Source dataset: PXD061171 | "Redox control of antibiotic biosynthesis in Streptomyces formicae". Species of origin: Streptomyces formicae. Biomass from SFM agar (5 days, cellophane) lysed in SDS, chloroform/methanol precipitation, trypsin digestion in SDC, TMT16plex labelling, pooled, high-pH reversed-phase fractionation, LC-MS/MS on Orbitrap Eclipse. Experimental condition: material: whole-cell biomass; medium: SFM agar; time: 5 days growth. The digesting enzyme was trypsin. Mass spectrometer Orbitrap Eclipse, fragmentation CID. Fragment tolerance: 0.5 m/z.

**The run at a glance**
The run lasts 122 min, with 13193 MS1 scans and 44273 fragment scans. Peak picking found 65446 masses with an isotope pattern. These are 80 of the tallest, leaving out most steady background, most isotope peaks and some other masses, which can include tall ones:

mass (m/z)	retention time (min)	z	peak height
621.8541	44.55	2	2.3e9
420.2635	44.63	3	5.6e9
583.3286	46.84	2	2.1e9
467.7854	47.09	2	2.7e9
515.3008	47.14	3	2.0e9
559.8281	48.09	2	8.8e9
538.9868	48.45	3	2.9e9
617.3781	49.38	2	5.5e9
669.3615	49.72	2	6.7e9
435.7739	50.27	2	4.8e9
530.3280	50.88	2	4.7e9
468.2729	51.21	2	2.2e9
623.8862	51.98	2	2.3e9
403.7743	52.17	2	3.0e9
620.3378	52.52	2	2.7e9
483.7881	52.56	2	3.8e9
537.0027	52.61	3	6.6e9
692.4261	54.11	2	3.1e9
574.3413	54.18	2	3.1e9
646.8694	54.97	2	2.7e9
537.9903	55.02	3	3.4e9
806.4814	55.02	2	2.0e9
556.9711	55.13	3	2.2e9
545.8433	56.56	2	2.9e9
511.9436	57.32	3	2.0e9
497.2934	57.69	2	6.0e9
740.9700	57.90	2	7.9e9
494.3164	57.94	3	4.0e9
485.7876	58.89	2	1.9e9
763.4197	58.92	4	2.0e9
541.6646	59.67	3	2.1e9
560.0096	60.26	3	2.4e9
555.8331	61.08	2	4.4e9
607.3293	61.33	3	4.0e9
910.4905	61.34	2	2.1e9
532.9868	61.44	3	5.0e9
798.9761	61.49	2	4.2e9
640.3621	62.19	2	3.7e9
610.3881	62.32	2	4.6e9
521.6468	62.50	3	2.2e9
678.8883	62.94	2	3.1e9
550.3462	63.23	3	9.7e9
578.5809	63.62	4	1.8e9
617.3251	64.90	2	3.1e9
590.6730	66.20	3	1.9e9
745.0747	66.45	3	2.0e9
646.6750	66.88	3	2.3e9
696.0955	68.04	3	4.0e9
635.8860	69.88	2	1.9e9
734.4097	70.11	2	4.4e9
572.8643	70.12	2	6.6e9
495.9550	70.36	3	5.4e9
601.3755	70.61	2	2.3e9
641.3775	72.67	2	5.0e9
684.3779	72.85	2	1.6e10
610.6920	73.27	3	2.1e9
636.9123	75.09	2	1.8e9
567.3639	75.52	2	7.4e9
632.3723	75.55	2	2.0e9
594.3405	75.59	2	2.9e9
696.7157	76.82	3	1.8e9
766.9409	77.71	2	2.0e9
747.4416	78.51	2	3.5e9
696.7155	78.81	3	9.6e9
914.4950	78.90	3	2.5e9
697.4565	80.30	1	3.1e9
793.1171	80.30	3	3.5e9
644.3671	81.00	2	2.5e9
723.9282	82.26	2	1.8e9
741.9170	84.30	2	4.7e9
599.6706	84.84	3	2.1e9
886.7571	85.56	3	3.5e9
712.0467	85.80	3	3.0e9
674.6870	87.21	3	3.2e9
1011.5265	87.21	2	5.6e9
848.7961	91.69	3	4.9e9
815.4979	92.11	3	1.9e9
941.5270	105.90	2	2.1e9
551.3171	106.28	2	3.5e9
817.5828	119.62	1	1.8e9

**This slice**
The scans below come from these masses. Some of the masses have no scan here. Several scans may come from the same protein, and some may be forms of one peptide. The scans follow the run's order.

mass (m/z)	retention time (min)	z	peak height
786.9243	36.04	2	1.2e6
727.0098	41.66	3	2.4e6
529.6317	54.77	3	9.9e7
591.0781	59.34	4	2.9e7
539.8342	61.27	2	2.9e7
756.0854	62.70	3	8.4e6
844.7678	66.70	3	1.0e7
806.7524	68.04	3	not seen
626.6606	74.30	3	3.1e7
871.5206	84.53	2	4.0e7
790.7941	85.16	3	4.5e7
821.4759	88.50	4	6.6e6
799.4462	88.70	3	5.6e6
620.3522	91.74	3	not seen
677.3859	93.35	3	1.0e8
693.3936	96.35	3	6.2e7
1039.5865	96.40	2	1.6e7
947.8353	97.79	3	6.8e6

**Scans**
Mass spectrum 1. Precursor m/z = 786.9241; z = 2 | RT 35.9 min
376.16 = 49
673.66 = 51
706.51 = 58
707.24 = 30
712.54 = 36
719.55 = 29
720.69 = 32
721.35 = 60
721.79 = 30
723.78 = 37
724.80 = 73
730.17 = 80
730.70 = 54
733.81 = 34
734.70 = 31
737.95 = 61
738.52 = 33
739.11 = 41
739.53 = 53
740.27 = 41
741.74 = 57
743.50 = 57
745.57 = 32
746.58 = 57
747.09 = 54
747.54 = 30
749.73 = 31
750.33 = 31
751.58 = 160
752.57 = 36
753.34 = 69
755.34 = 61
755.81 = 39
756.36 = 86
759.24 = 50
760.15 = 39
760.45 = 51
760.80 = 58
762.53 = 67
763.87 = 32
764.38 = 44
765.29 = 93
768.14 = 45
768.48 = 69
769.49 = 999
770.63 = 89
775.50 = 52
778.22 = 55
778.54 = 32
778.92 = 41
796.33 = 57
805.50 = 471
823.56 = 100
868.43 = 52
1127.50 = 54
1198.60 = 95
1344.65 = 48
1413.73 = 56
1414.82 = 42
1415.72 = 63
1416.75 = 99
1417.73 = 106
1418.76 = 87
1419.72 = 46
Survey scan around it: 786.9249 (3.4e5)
Peak identities: 376.16 b1, 706.51 b5, 753.34 y9-NH3, 775.50 a6
Peptide call: [TMTpro]-AAGTTPNGPAGAGAR
Confidence in the match: 40%
Close rivals: [TMTpro]-AGAGDGAGGPVAAAAR [20%]
More than one sequence is compatible with the scan.

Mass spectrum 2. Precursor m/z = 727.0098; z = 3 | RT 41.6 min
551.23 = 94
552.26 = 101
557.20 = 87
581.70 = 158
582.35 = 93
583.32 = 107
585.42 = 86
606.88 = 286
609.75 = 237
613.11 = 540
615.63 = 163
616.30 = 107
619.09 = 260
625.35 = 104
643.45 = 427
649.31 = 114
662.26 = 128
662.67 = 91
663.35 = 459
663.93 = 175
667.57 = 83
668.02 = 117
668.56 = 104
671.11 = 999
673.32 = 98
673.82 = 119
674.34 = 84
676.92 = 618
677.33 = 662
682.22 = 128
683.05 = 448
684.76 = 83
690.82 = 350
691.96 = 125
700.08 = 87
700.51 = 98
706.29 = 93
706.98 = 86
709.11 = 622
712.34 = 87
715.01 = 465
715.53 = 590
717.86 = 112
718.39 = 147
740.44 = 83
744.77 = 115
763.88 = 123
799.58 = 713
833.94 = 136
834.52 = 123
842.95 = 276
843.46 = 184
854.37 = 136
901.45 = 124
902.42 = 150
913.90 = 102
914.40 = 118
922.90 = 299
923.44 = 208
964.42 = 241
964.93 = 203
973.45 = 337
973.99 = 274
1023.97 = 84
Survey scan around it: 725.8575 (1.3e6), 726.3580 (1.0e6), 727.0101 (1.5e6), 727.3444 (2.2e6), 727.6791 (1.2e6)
Peak identities: 582.35 y5, 854.37 y8, 671.11 y12++, 583.32 b2, 606.88 b8++, 663.35 b9++, 706.98 b10++, 799.58 b12++, 842.95 b13++, 922.90 b14++, 973.45 b15++, 1023.97 b16++, 683.05 b16+++
Peptide call: [TMTpro]-YDAANHHVISNASC[Carbamidomethyl]TTN
Confidence in the match: 99%
Close rivals: none close

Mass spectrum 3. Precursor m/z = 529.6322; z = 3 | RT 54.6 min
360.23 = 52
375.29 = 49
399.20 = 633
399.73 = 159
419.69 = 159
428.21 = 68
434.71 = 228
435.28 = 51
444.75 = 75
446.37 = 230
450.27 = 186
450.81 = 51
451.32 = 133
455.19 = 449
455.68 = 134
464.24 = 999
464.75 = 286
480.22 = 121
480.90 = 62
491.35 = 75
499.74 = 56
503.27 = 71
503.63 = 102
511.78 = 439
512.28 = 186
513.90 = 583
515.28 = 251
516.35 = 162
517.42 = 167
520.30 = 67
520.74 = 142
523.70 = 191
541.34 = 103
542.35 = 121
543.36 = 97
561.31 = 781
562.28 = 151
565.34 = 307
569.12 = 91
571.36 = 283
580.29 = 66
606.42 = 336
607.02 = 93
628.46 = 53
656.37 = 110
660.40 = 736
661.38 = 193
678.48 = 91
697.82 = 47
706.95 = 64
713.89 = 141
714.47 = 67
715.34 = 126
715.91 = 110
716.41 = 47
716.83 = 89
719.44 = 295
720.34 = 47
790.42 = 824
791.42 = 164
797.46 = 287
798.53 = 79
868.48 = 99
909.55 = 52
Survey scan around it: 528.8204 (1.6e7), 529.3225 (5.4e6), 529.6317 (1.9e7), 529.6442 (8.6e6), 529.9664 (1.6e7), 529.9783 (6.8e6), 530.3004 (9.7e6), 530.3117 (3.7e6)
Peak identities: 375.29 y3, 446.37 y4, 561.31 y5, 660.40 y6, 797.46 y7, 399.20 y7++, 868.48 y8, 434.71 y8++, 491.35 y9++, 606.42 b3, 719.44 b4, 790.42 b5, 464.24 b6++, 513.90 b7++, 571.36 b8++, 607.02 b9++, 656.37 b10++, 706.95 b11++, 428.21 y4-H2O, 909.55 b6-H2O, 523.70 parent-H2O+++, 562.28 y5 isotope, 661.38 y6 isotope, 720.34 b4 isotope, 791.42 b5 isotope, 798.53 y7 isotope
Peptide call: [TMTpro]-ETALAHVDAVTR
Confidence in the match: 99%
Close rivals: none close

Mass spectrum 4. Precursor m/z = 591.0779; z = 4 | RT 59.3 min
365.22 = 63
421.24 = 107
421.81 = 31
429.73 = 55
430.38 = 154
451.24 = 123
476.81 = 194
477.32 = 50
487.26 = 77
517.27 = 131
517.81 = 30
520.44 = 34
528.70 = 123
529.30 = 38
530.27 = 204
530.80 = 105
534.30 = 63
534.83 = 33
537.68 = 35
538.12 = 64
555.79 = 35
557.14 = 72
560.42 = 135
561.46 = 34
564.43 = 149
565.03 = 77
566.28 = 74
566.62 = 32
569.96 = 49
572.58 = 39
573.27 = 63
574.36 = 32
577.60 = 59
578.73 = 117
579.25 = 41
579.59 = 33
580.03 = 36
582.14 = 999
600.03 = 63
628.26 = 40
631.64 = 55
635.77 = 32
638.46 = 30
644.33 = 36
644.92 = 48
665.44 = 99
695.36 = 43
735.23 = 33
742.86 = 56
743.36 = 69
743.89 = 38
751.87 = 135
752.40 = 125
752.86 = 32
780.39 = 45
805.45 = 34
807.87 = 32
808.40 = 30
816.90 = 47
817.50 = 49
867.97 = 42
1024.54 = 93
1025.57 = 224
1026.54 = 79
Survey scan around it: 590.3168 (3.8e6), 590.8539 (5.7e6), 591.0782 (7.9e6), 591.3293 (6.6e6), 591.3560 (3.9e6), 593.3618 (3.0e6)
Peak identities: 451.24 y1, 564.43 y2, 665.44 y3, 628.26 b3, 751.87 b11++, 578.73 y13+++ or y8-H2O++
Peptide call: [TMTpro]-VSHTEDTITVDGHTIK[TMTpro]
Confidence in the match: 99%
Close rivals: none close

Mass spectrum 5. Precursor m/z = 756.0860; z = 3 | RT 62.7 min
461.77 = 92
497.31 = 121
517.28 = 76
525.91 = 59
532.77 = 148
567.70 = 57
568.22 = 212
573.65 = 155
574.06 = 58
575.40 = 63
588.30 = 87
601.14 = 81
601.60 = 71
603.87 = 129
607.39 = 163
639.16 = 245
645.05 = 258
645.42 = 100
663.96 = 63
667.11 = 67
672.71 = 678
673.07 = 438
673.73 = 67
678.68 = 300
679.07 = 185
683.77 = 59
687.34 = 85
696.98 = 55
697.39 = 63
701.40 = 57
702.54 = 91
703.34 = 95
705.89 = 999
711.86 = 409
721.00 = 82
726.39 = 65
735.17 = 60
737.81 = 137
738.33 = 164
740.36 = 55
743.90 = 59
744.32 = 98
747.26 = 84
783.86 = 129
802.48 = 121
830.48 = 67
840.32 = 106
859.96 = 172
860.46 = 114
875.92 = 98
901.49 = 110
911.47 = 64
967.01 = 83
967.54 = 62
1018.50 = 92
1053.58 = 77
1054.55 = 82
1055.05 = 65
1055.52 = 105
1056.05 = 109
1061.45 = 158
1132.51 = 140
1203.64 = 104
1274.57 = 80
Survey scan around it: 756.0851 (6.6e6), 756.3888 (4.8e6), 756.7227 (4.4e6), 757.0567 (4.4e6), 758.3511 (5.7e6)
Peak identities: 673.07 y12++, 525.91 b4++, 575.40 b5++, 687.34 b7++, 738.33 b8++, 802.48 b9++, 859.96 b10++, 967.01 b12++, 711.86 b14+++, 901.49 b11-H2O++, 705.89 b14-H2O+++, 645.42 b12+++ or y6-H2O
Peptide call: [TMTpro]-LK[TMTpro]AEVSHTEDTITVD
Confidence in the match: 99%
Close rivals: none close

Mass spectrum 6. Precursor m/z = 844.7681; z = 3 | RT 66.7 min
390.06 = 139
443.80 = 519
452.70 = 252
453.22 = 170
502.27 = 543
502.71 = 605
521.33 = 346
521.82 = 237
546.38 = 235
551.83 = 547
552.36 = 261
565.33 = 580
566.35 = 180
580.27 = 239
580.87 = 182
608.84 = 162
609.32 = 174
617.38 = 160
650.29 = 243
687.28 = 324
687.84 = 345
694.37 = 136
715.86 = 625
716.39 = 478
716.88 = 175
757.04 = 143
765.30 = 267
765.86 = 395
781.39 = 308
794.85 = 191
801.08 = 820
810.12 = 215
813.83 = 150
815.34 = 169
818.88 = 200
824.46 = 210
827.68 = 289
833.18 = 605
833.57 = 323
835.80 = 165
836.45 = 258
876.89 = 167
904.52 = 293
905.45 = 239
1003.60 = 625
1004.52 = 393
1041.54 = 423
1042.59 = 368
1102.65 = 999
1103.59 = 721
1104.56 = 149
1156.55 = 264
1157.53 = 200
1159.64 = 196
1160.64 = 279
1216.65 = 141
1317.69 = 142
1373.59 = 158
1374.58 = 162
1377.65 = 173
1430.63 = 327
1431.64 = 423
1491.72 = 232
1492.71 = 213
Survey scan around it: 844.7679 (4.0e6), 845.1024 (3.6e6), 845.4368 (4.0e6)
Peak identities: 565.33 y2, 694.37 y3, 781.39 y4, 1041.54 y6, 521.33 y6++, 1156.55 y7, 1373.59 y9, 687.28 y9++, 1430.63 y10, 715.86 y10++, 765.86 y11++, 546.38 b3, 617.38 b4, 833.57 b6, 904.52 b7, 1003.60 b8, 1102.65 b9, 551.83 b9++, 1159.64 b10, 580.27 b10++, 1216.65 b11, 609.32 b11++, 1491.72 b13, 794.85 b14++, 876.89 b15++, 566.35 y2 isotope, 1004.52 b8 isotope, 1103.59 b9 isotope, 1157.53 y7 isotope, 1374.58 y9 isotope, 1492.71 b13 isotope
Peptide call: [TMTpro]-AGIADTAVVGGC[Carbamidomethyl]DPYSEK[TMTpro]N
Confidence in the match: 99%
Close rivals: none close

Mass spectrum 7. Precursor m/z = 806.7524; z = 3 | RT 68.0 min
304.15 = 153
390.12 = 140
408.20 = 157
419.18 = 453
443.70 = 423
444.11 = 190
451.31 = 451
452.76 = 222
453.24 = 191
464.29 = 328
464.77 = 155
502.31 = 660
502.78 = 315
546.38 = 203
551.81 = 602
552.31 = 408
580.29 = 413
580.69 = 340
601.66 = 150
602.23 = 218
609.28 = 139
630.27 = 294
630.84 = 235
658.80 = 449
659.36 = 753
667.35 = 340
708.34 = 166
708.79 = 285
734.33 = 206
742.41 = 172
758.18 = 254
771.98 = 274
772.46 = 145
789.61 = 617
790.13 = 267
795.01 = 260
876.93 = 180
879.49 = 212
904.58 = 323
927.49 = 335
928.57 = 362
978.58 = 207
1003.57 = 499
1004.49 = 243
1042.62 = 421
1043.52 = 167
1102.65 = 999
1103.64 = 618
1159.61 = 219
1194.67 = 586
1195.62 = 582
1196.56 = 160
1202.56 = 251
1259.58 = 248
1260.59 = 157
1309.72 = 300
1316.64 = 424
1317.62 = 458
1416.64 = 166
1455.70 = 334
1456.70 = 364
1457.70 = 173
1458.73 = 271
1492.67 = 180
Compared with scan 6, this peptide measures about 114.05 Da lighter. The peaks in common include scan 6's b8, b9, b9++, b10, b10++, b11++, b14++ and b15++. Moved by the same mass, divided by the ion's charge: that scan's y2 to 451.31 (y1 here), y4 to 667.35 (y3 here), y6 to 927.49 (y5 here), y6++ to 464.29 (y5++ here), y7 to 1042.62 (y6 here).
Peak identities: 451.31 y1, 667.35 y3, 927.49 y5, 464.29 y5++, 1042.62 y6, 1202.56 y7, 1259.58 y8, 630.27 y8++, 1316.64 y9, 658.80 y9++, 708.79 y10++, 758.18 y11++, 546.38 b3, 904.58 b7, 452.76 b7++, 1003.57 b8, 1102.65 b9, 551.81 b9++, 1159.61 b10, 580.69 b10++, 609.28 b11++, 795.01 b14++, 876.93 b15++, 1004.49 b8 isotope, 1043.52 y6 isotope, 1103.64 b9 isotope, 1260.59 y8 isotope
Peptide call: [TMTpro]-AGIADTAVVGGC[Carbamidomethyl]DPYSEK[TMTpro]
Confidence in the match: 99%
Close rivals: none close

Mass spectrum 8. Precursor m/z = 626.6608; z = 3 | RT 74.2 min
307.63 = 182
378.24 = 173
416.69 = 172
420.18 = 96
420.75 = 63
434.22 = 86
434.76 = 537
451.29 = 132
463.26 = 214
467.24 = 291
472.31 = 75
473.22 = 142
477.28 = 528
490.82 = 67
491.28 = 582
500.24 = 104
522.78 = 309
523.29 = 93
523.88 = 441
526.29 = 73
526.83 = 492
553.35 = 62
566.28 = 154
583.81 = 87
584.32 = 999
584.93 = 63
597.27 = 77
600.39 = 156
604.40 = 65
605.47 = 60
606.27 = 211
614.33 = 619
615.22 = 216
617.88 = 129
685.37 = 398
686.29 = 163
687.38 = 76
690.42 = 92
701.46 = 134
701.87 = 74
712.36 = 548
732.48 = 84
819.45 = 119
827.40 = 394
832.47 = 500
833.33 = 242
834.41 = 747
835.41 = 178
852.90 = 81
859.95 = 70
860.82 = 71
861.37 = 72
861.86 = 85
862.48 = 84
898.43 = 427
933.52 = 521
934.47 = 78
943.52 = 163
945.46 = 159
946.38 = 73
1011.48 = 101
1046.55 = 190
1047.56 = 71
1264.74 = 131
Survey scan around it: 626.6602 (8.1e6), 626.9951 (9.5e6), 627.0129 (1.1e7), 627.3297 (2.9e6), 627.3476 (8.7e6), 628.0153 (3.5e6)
Peak identities: 420.18 y4, 477.28 y5, 614.33 y6, 307.63 y6++, 685.37 y7, 832.47 y8, 416.69 y8++, 945.46 y9, 522.78 y10++, 491.28 b2, 606.27 b3, 834.41 b5, 933.52 b6, 467.24 b6++, 1046.55 b7, 523.88 b7++, 1264.74 b9, 701.87 b10++, 852.90 b14++, 463.26 a2 or y13+++, 473.22 y9++ or b2-H2O, 615.22 y6 isotope, 686.29 y7 isotope, 833.33 y8 isotope, 835.41 b5 isotope, 934.47 b6 isotope, 946.38 y9 isotope, 1047.56 b7 isotope
Peptide call: [TMTpro]-ADDIDVIFAHGTGSR
Confidence in the match: 99%
Close rivals: none close

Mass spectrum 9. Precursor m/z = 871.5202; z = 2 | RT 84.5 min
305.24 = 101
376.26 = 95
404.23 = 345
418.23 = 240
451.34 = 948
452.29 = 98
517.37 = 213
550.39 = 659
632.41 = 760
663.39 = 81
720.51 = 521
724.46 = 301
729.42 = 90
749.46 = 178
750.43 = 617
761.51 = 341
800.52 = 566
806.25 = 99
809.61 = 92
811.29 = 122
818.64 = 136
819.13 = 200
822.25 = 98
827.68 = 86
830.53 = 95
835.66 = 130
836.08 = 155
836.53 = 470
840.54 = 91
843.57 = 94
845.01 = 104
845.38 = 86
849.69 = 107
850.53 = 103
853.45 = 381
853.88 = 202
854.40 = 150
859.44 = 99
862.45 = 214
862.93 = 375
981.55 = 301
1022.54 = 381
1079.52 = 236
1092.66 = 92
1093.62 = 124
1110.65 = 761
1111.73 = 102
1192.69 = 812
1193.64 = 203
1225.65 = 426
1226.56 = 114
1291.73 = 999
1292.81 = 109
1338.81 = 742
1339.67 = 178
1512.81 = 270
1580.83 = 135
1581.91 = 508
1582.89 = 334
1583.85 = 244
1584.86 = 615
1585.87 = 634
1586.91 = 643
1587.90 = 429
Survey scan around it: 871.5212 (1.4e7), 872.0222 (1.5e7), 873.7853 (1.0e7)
Peak identities: 451.34 y1, 550.39 y2, 663.39 y3, 720.51 y4, 981.55 y6, 1110.65 y7, 1225.65 y8, 1338.81 y9, 404.23 b1, 517.37 b2, 632.41 b3, 761.51 b4, 1022.54 b6, 1079.52 b7, 1192.69 b8, 1291.73 b9, 1092.66 y7-H2O, 1093.62 y7-NH3, 376.26 a1, 862.93 parent-H2O++, 452.29 y1 isotope, 1111.73 y7 isotope, 1193.64 b8 isotope, 1226.56 y8 isotope, 1292.81 b9 isotope, 1339.67 y9 isotope
Peptide call: [TMTpro]-VLDENFGIVK[TMTpro]
Confidence in the match: 99%
Close rivals: none close

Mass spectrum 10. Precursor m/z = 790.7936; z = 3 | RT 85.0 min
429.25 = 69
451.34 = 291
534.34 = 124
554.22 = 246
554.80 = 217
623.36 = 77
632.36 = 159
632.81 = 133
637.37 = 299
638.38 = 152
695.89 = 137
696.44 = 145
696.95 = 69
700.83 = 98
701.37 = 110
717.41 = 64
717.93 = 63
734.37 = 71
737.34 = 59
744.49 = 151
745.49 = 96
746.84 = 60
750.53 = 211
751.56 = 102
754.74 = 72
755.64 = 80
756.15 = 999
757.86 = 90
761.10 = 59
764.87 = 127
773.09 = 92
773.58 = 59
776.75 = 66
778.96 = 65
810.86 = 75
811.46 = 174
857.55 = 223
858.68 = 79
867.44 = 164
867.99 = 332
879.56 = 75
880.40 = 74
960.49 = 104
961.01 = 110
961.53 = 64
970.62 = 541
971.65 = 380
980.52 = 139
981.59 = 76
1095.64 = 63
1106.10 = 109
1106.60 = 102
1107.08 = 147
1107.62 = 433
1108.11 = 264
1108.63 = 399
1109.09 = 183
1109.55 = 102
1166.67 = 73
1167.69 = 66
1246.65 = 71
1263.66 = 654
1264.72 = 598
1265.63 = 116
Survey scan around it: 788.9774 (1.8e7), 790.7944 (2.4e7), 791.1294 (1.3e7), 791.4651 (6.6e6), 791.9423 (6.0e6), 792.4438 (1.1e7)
Peak identities: 451.34 y1, 637.37 y2, 750.53 y3, 879.56 y4, 980.52 y5, 1095.64 y6, 1166.67 y7, 1263.66 y8, 632.36 y8++, 701.37 y9++, 757.86 y10++, 534.34 b3, 744.49 b5, 857.55 b6, 970.62 b7, 1107.62 b8, 554.22 b8++, 695.89 b11++, 810.86 b13++, 867.44 b14++, 961.01 b15++, 1246.65 y8-NH3, 623.36 y8-H2O++, 751.56 y3 isotope, 858.68 b6 isotope, 971.65 b7 isotope, 981.59 y5 isotope, 1167.69 y7 isotope, 1264.72 y8 isotope
Peptide call: [TMTpro]-TGAPILLHPADTELWK[TMTpro]
Confidence in the match: 99%
Close rivals: none close

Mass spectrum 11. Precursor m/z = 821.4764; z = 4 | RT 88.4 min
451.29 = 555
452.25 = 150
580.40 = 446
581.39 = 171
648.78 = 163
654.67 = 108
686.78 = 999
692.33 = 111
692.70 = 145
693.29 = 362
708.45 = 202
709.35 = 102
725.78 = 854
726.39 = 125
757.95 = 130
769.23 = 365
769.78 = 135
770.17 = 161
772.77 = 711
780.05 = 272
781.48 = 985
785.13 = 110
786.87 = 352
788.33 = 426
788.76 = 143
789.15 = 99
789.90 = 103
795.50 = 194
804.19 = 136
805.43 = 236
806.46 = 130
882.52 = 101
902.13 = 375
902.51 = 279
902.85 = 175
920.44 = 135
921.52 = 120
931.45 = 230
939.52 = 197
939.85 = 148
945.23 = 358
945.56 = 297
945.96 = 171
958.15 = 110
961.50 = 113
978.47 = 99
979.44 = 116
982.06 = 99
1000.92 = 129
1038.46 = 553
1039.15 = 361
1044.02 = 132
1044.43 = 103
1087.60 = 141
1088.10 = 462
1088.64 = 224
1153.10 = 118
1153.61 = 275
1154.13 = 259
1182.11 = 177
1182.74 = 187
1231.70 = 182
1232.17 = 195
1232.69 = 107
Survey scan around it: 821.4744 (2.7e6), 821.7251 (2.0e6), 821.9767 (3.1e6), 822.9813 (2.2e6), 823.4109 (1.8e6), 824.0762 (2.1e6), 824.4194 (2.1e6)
Peak identities: 451.29 y1, 580.40 y2, 708.45 y3, 978.47 y6, 788.33 b5, 1038.46 b14++, 1088.10 b15++, 1153.10 b16++, 805.43 y4-NH3, 961.50 y6-NH3, 452.25 y1 isotope, 581.39 y2 isotope, 709.35 y3 isotope, 806.46 y4-NH3 isotope
Peptide call: [TMTpro]-VLISAPAK[TMTpro]DEDITIVMGVNQEK[TMTpro]
Confidence in the match: 99%
Close rivals: none close

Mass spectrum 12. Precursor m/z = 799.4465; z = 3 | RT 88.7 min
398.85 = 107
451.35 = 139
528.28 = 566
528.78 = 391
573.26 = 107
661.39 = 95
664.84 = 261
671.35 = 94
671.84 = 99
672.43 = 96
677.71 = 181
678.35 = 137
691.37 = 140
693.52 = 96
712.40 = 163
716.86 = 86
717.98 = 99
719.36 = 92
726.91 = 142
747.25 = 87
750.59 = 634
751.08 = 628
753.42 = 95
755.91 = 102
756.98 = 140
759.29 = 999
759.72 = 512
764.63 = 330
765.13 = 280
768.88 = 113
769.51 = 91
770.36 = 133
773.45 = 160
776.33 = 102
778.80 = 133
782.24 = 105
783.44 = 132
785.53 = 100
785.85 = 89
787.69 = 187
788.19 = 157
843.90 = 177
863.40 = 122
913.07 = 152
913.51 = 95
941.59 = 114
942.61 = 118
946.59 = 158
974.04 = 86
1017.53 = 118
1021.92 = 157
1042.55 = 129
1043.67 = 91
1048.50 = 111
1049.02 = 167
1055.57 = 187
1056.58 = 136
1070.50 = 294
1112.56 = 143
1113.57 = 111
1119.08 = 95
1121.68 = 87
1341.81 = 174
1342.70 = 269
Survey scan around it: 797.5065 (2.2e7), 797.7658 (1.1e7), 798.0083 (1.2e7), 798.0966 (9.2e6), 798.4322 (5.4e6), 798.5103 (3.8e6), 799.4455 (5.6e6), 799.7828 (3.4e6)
Peak identities: 573.26 y5, 672.43 y6, 941.59 y9, 1042.55 y10, 1341.81 y13, 671.35 y13++, 1055.57 b8, 528.28 b8++, 756.98 b13++, 863.40 b15++, 785.53 y7 or y15++, 1043.67 y10 isotope, 1056.58 b8 isotope
Peptide call: [TMTpro]-VGHAGTLDPMATGVLVLGVER
Confidence in the match: 90%
Close rivals: none close

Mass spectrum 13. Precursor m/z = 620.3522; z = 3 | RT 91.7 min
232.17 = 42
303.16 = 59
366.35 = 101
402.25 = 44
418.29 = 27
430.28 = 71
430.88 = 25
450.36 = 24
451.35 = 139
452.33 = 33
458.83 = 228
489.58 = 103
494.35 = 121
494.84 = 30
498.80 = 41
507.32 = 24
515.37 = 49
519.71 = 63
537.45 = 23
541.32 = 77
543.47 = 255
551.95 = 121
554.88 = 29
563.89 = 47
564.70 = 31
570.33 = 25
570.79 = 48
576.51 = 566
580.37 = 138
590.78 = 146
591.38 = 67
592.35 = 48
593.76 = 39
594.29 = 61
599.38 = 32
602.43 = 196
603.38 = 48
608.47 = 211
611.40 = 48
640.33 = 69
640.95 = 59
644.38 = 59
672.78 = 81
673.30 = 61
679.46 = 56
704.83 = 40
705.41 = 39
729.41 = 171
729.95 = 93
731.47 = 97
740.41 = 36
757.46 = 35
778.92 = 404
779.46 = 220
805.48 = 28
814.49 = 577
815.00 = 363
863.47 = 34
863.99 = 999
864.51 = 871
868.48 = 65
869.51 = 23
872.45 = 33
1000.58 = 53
Peak identities: 232.17 y2, 303.16 y3, 402.25 y4, 515.37 y5, 644.38 y6, 757.46 y7, 872.45 y8, 1000.58 y10, 489.58 b2, 602.43 b3, 731.47 b4, 366.35 b4++, 458.83 b6++, 494.35 b7++, 551.95 b8++, 608.47 b9++, 672.78 b10++, 729.41 b11++, 778.92 b12++, 814.49 b13++, 863.99 b14++, 603.38 b3 isotope
Peptide call: [TMTpro]-ALLEQGADIEIVAVN
Confidence in the match: 90%
Close rivals: none close

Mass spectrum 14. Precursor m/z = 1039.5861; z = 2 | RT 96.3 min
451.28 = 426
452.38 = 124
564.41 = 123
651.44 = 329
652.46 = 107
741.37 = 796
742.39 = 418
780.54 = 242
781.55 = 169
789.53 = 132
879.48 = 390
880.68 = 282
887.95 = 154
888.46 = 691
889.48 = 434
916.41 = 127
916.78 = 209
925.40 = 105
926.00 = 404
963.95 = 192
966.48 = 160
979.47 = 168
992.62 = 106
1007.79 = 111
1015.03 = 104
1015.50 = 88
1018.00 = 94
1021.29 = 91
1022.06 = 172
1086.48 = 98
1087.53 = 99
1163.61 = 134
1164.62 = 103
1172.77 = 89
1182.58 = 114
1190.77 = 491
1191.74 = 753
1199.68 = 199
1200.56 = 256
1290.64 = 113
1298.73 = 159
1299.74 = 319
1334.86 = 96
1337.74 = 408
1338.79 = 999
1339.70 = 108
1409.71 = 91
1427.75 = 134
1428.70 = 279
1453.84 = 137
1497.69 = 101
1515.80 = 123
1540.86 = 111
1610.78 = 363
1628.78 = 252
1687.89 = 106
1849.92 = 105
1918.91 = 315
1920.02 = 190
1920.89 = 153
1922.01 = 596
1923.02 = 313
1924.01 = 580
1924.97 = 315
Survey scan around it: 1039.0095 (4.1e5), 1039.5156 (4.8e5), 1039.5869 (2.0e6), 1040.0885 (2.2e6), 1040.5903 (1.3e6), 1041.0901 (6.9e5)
Peak identities: 451.28 y1, 564.41 y2, 651.44 y3, 780.54 y4, 879.48 y5, 992.62 y6, 1190.77 y8, 1337.74 y9, 741.37 b4, 888.46 b5, 1086.48 b7, 1199.68 b8, 1298.73 b9, 1427.75 b10, 1172.77 y8-H2O, 1409.71 b10-H2O, 452.38 y1 isotope, 652.46 y3 isotope, 742.39 b4 isotope, 889.48 b5 isotope
Peptide call: [TMTpro]-SFSDFPTIVESIK[TMTpro]
Confidence in the match: 99%
Close rivals: none close

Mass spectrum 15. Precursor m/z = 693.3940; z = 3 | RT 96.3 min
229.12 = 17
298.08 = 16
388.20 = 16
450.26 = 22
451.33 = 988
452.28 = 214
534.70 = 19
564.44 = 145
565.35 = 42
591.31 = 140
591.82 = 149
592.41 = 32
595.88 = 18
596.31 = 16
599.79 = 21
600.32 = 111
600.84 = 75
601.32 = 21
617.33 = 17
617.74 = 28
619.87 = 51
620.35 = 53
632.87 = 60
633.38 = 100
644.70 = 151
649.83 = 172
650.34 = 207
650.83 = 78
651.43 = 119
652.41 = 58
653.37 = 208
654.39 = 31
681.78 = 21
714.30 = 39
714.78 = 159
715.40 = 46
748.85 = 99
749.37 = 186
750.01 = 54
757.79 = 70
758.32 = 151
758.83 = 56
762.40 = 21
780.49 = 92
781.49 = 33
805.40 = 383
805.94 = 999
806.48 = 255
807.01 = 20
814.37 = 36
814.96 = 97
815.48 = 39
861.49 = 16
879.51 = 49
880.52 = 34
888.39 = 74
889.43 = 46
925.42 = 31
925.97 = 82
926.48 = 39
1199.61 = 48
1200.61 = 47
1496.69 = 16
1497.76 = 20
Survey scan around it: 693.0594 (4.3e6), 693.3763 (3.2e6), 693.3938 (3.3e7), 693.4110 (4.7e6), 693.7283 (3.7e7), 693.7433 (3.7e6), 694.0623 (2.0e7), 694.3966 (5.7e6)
The same neutral mass as scan 14, at another charge and at about the same time. Shared peaks include scan 14's b5, b8, y1, y2, y3, y4 and y5.
Peak identities: 451.33 y1, 564.44 y2, 651.43 y3, 780.49 y4, 879.51 y5, 888.39 b5, 1199.61 b8, 600.32 b8++, 650.34 b9++, 714.78 b10++, 758.32 b11++, 814.37 b12++, 633.38 y3-H2O, 591.31 b8-H2O++, 748.85 b11-H2O++, 805.40 b12-H2O++, 452.28 y1 isotope, 565.35 y2 isotope, 652.41 y3 isotope, 781.49 y4 isotope, 880.52 y5 isotope, 889.43 b5 isotope
Peptide call: [TMTpro]-SFSDFPTIVESIK[TMTpro]
Confidence in the match: 99%
Close rivals: none close

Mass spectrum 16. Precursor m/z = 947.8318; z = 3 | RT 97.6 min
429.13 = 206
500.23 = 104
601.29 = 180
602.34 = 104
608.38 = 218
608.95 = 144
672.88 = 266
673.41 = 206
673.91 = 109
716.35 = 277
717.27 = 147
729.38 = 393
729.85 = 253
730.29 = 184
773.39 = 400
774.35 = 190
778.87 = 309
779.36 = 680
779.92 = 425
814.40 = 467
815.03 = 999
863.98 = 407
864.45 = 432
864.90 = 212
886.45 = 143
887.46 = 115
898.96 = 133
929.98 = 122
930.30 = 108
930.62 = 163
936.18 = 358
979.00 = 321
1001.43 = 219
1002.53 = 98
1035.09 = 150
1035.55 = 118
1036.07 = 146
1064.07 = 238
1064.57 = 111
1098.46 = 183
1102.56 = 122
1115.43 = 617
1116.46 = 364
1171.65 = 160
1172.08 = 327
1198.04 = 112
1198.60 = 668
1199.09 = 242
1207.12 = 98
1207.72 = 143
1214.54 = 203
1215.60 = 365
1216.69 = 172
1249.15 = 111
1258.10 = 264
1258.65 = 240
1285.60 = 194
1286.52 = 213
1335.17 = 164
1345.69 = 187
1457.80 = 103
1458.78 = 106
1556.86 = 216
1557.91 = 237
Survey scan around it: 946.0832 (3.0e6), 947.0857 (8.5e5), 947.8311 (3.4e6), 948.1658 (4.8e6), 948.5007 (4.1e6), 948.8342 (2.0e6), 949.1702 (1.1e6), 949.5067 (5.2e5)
Against scan 13, this peptide measures about 982.44 Da heavier. Recurring here: that scan's b12++ and b14++. Moved by the same mass: scan 13's y2 to 1214.54 (y12 here), y3 to 1285.60 (y13 here).
Peak identities: 429.13 y4, 500.23 y5, 601.29 y6, 716.35 y7, 773.39 y8, 886.45 y9, 1001.43 y10, 1115.43 y11, 1214.54 y12, 1285.60 y13, 1102.56 b8, 1215.60 b9, 1457.80 b11, 1556.86 b12, 779.36 b12++, 864.45 b14++, 979.00 b16++, 1035.09 b17++, 1064.07 b18++, 1172.08 b20++, 1207.12 b21++, 1258.10 b22++, 1098.46 y11-NH3, 717.27 y7 isotope, 774.35 y8 isotope, 1002.53 y10 isotope, 1116.46 y11 isotope, 1216.69 b9 isotope, 1458.78 b11 isotope, 1557.91 b12 isotope
Peptide call: [TMTpro]-ALLEQGADIEIVAVNDLGDTATTAH
Confidence in the match: 99%
Close rivals: none close

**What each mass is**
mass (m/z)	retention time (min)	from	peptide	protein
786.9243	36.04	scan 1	[TMTpro]-AAGTTPNGPAGAGAR (only a guess)	Hydrolase in cluster with formaldehyde/S-nitrosomycothiol reductase MscR (A0A291QM78), if the peptide is right
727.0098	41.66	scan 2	[TMTpro]-YDAANHHVISNASC[Carbamidomethyl]TTN	NAD-dependent glyceraldehyde-3-phosphate dehydrogenase (A0A291Q5A1)
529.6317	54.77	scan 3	[TMTpro]-ETALAHVDAVTR	3-oxoacyl-[acyl-carrier-protein] synthase, KASII (A0A291QDI7)
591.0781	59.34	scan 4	[TMTpro]-VSHTEDTITVDGHTIK[TMTpro]	NAD-dependent glyceraldehyde-3-phosphate dehydrogenase (A0A291Q5A1)
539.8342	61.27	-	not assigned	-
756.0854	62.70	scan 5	[TMTpro]-LK[TMTpro]AEVSHTEDTITVD	NAD-dependent glyceraldehyde-3-phosphate dehydrogenase (A0A291Q5A1)
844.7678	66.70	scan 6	[TMTpro]-AGIADTAVVGGC[Carbamidomethyl]DPYSEK[TMTpro]N	3-oxoacyl-[acyl-carrier-protein] synthase, KASII (A0A291QDI7)
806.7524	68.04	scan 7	[TMTpro]-AGIADTAVVGGC[Carbamidomethyl]DPYSEK[TMTpro]	3-oxoacyl-[acyl-carrier-protein] synthase, KASII (A0A291QDI7)
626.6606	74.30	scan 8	[TMTpro]-ADDIDVIFAHGTGSR	3-oxoacyl-[acyl-carrier-protein] synthase, KASII (A0A291QDI7)
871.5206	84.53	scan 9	[TMTpro]-VLDENFGIVK[TMTpro]	NAD-dependent glyceraldehyde-3-phosphate dehydrogenase (A0A291Q5A1)
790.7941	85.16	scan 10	[TMTpro]-TGAPILLHPADTELWK[TMTpro]	Hydrolase in cluster with formaldehyde/S-nitrosomycothiol reductase MscR (A0A291QM78)
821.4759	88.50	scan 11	[TMTpro]-VLISAPAK[TMTpro]DEDITIVMGVNQEK[TMTpro]	NAD-dependent glyceraldehyde-3-phosphate dehydrogenase (A0A291Q5A1)
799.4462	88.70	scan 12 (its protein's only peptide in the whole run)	[TMTpro]-VGHAGTLDPMATGVLVLGVER	truB (rests on one peptide)
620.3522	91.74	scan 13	[TMTpro]-ALLEQGADIEIVAVN	NAD-dependent glyceraldehyde-3-phosphate dehydrogenase (A0A291Q5A1)
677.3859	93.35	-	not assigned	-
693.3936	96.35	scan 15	[TMTpro]-SFSDFPTIVESIK[TMTpro]	Hydrolase in cluster with formaldehyde/S-nitrosomycothiol reductase MscR (A0A291QM78)
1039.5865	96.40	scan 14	[TMTpro]-SFSDFPTIVESIK[TMTpro]	Hydrolase in cluster with formaldehyde/S-nitrosomycothiol reductase MscR (A0A291QM78)
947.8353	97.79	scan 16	[TMTpro]-ALLEQGADIEIVAVNDLGDTATTAH	NAD-dependent glyceraldehyde-3-phosphate dehydrogenase (A0A291Q5A1)

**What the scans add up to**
- Scans 2, 4, 5, 9, 11, 13 and 16: 7 peptides of NAD-dependent glyceraldehyde-3-phosphate dehydrogenase (KY5_1871c, A0A291Q5A1). These scans cover residues 20-44, 55-74, 118-156 and 164-173 of its 336 residues.
- Scans 3, 6, 7 and 8: 4 peptides of 3-oxoacyl-[acyl-carrier-protein] synthase, KASII (KY5_4558c, A0A291QDI7). These scans cover residues 71-82, 187-205 and 292-306 of its 406 residues.
- Scans 10, 14 and 15: 2 peptides of Hydrolase in cluster with formaldehyde/S-nitrosomycothiol reductase MscR (KY5_7791, A0A291QM78). These scans cover residues 92-107 and 172-184 of its 221 residues. Scan 1 may belong here too.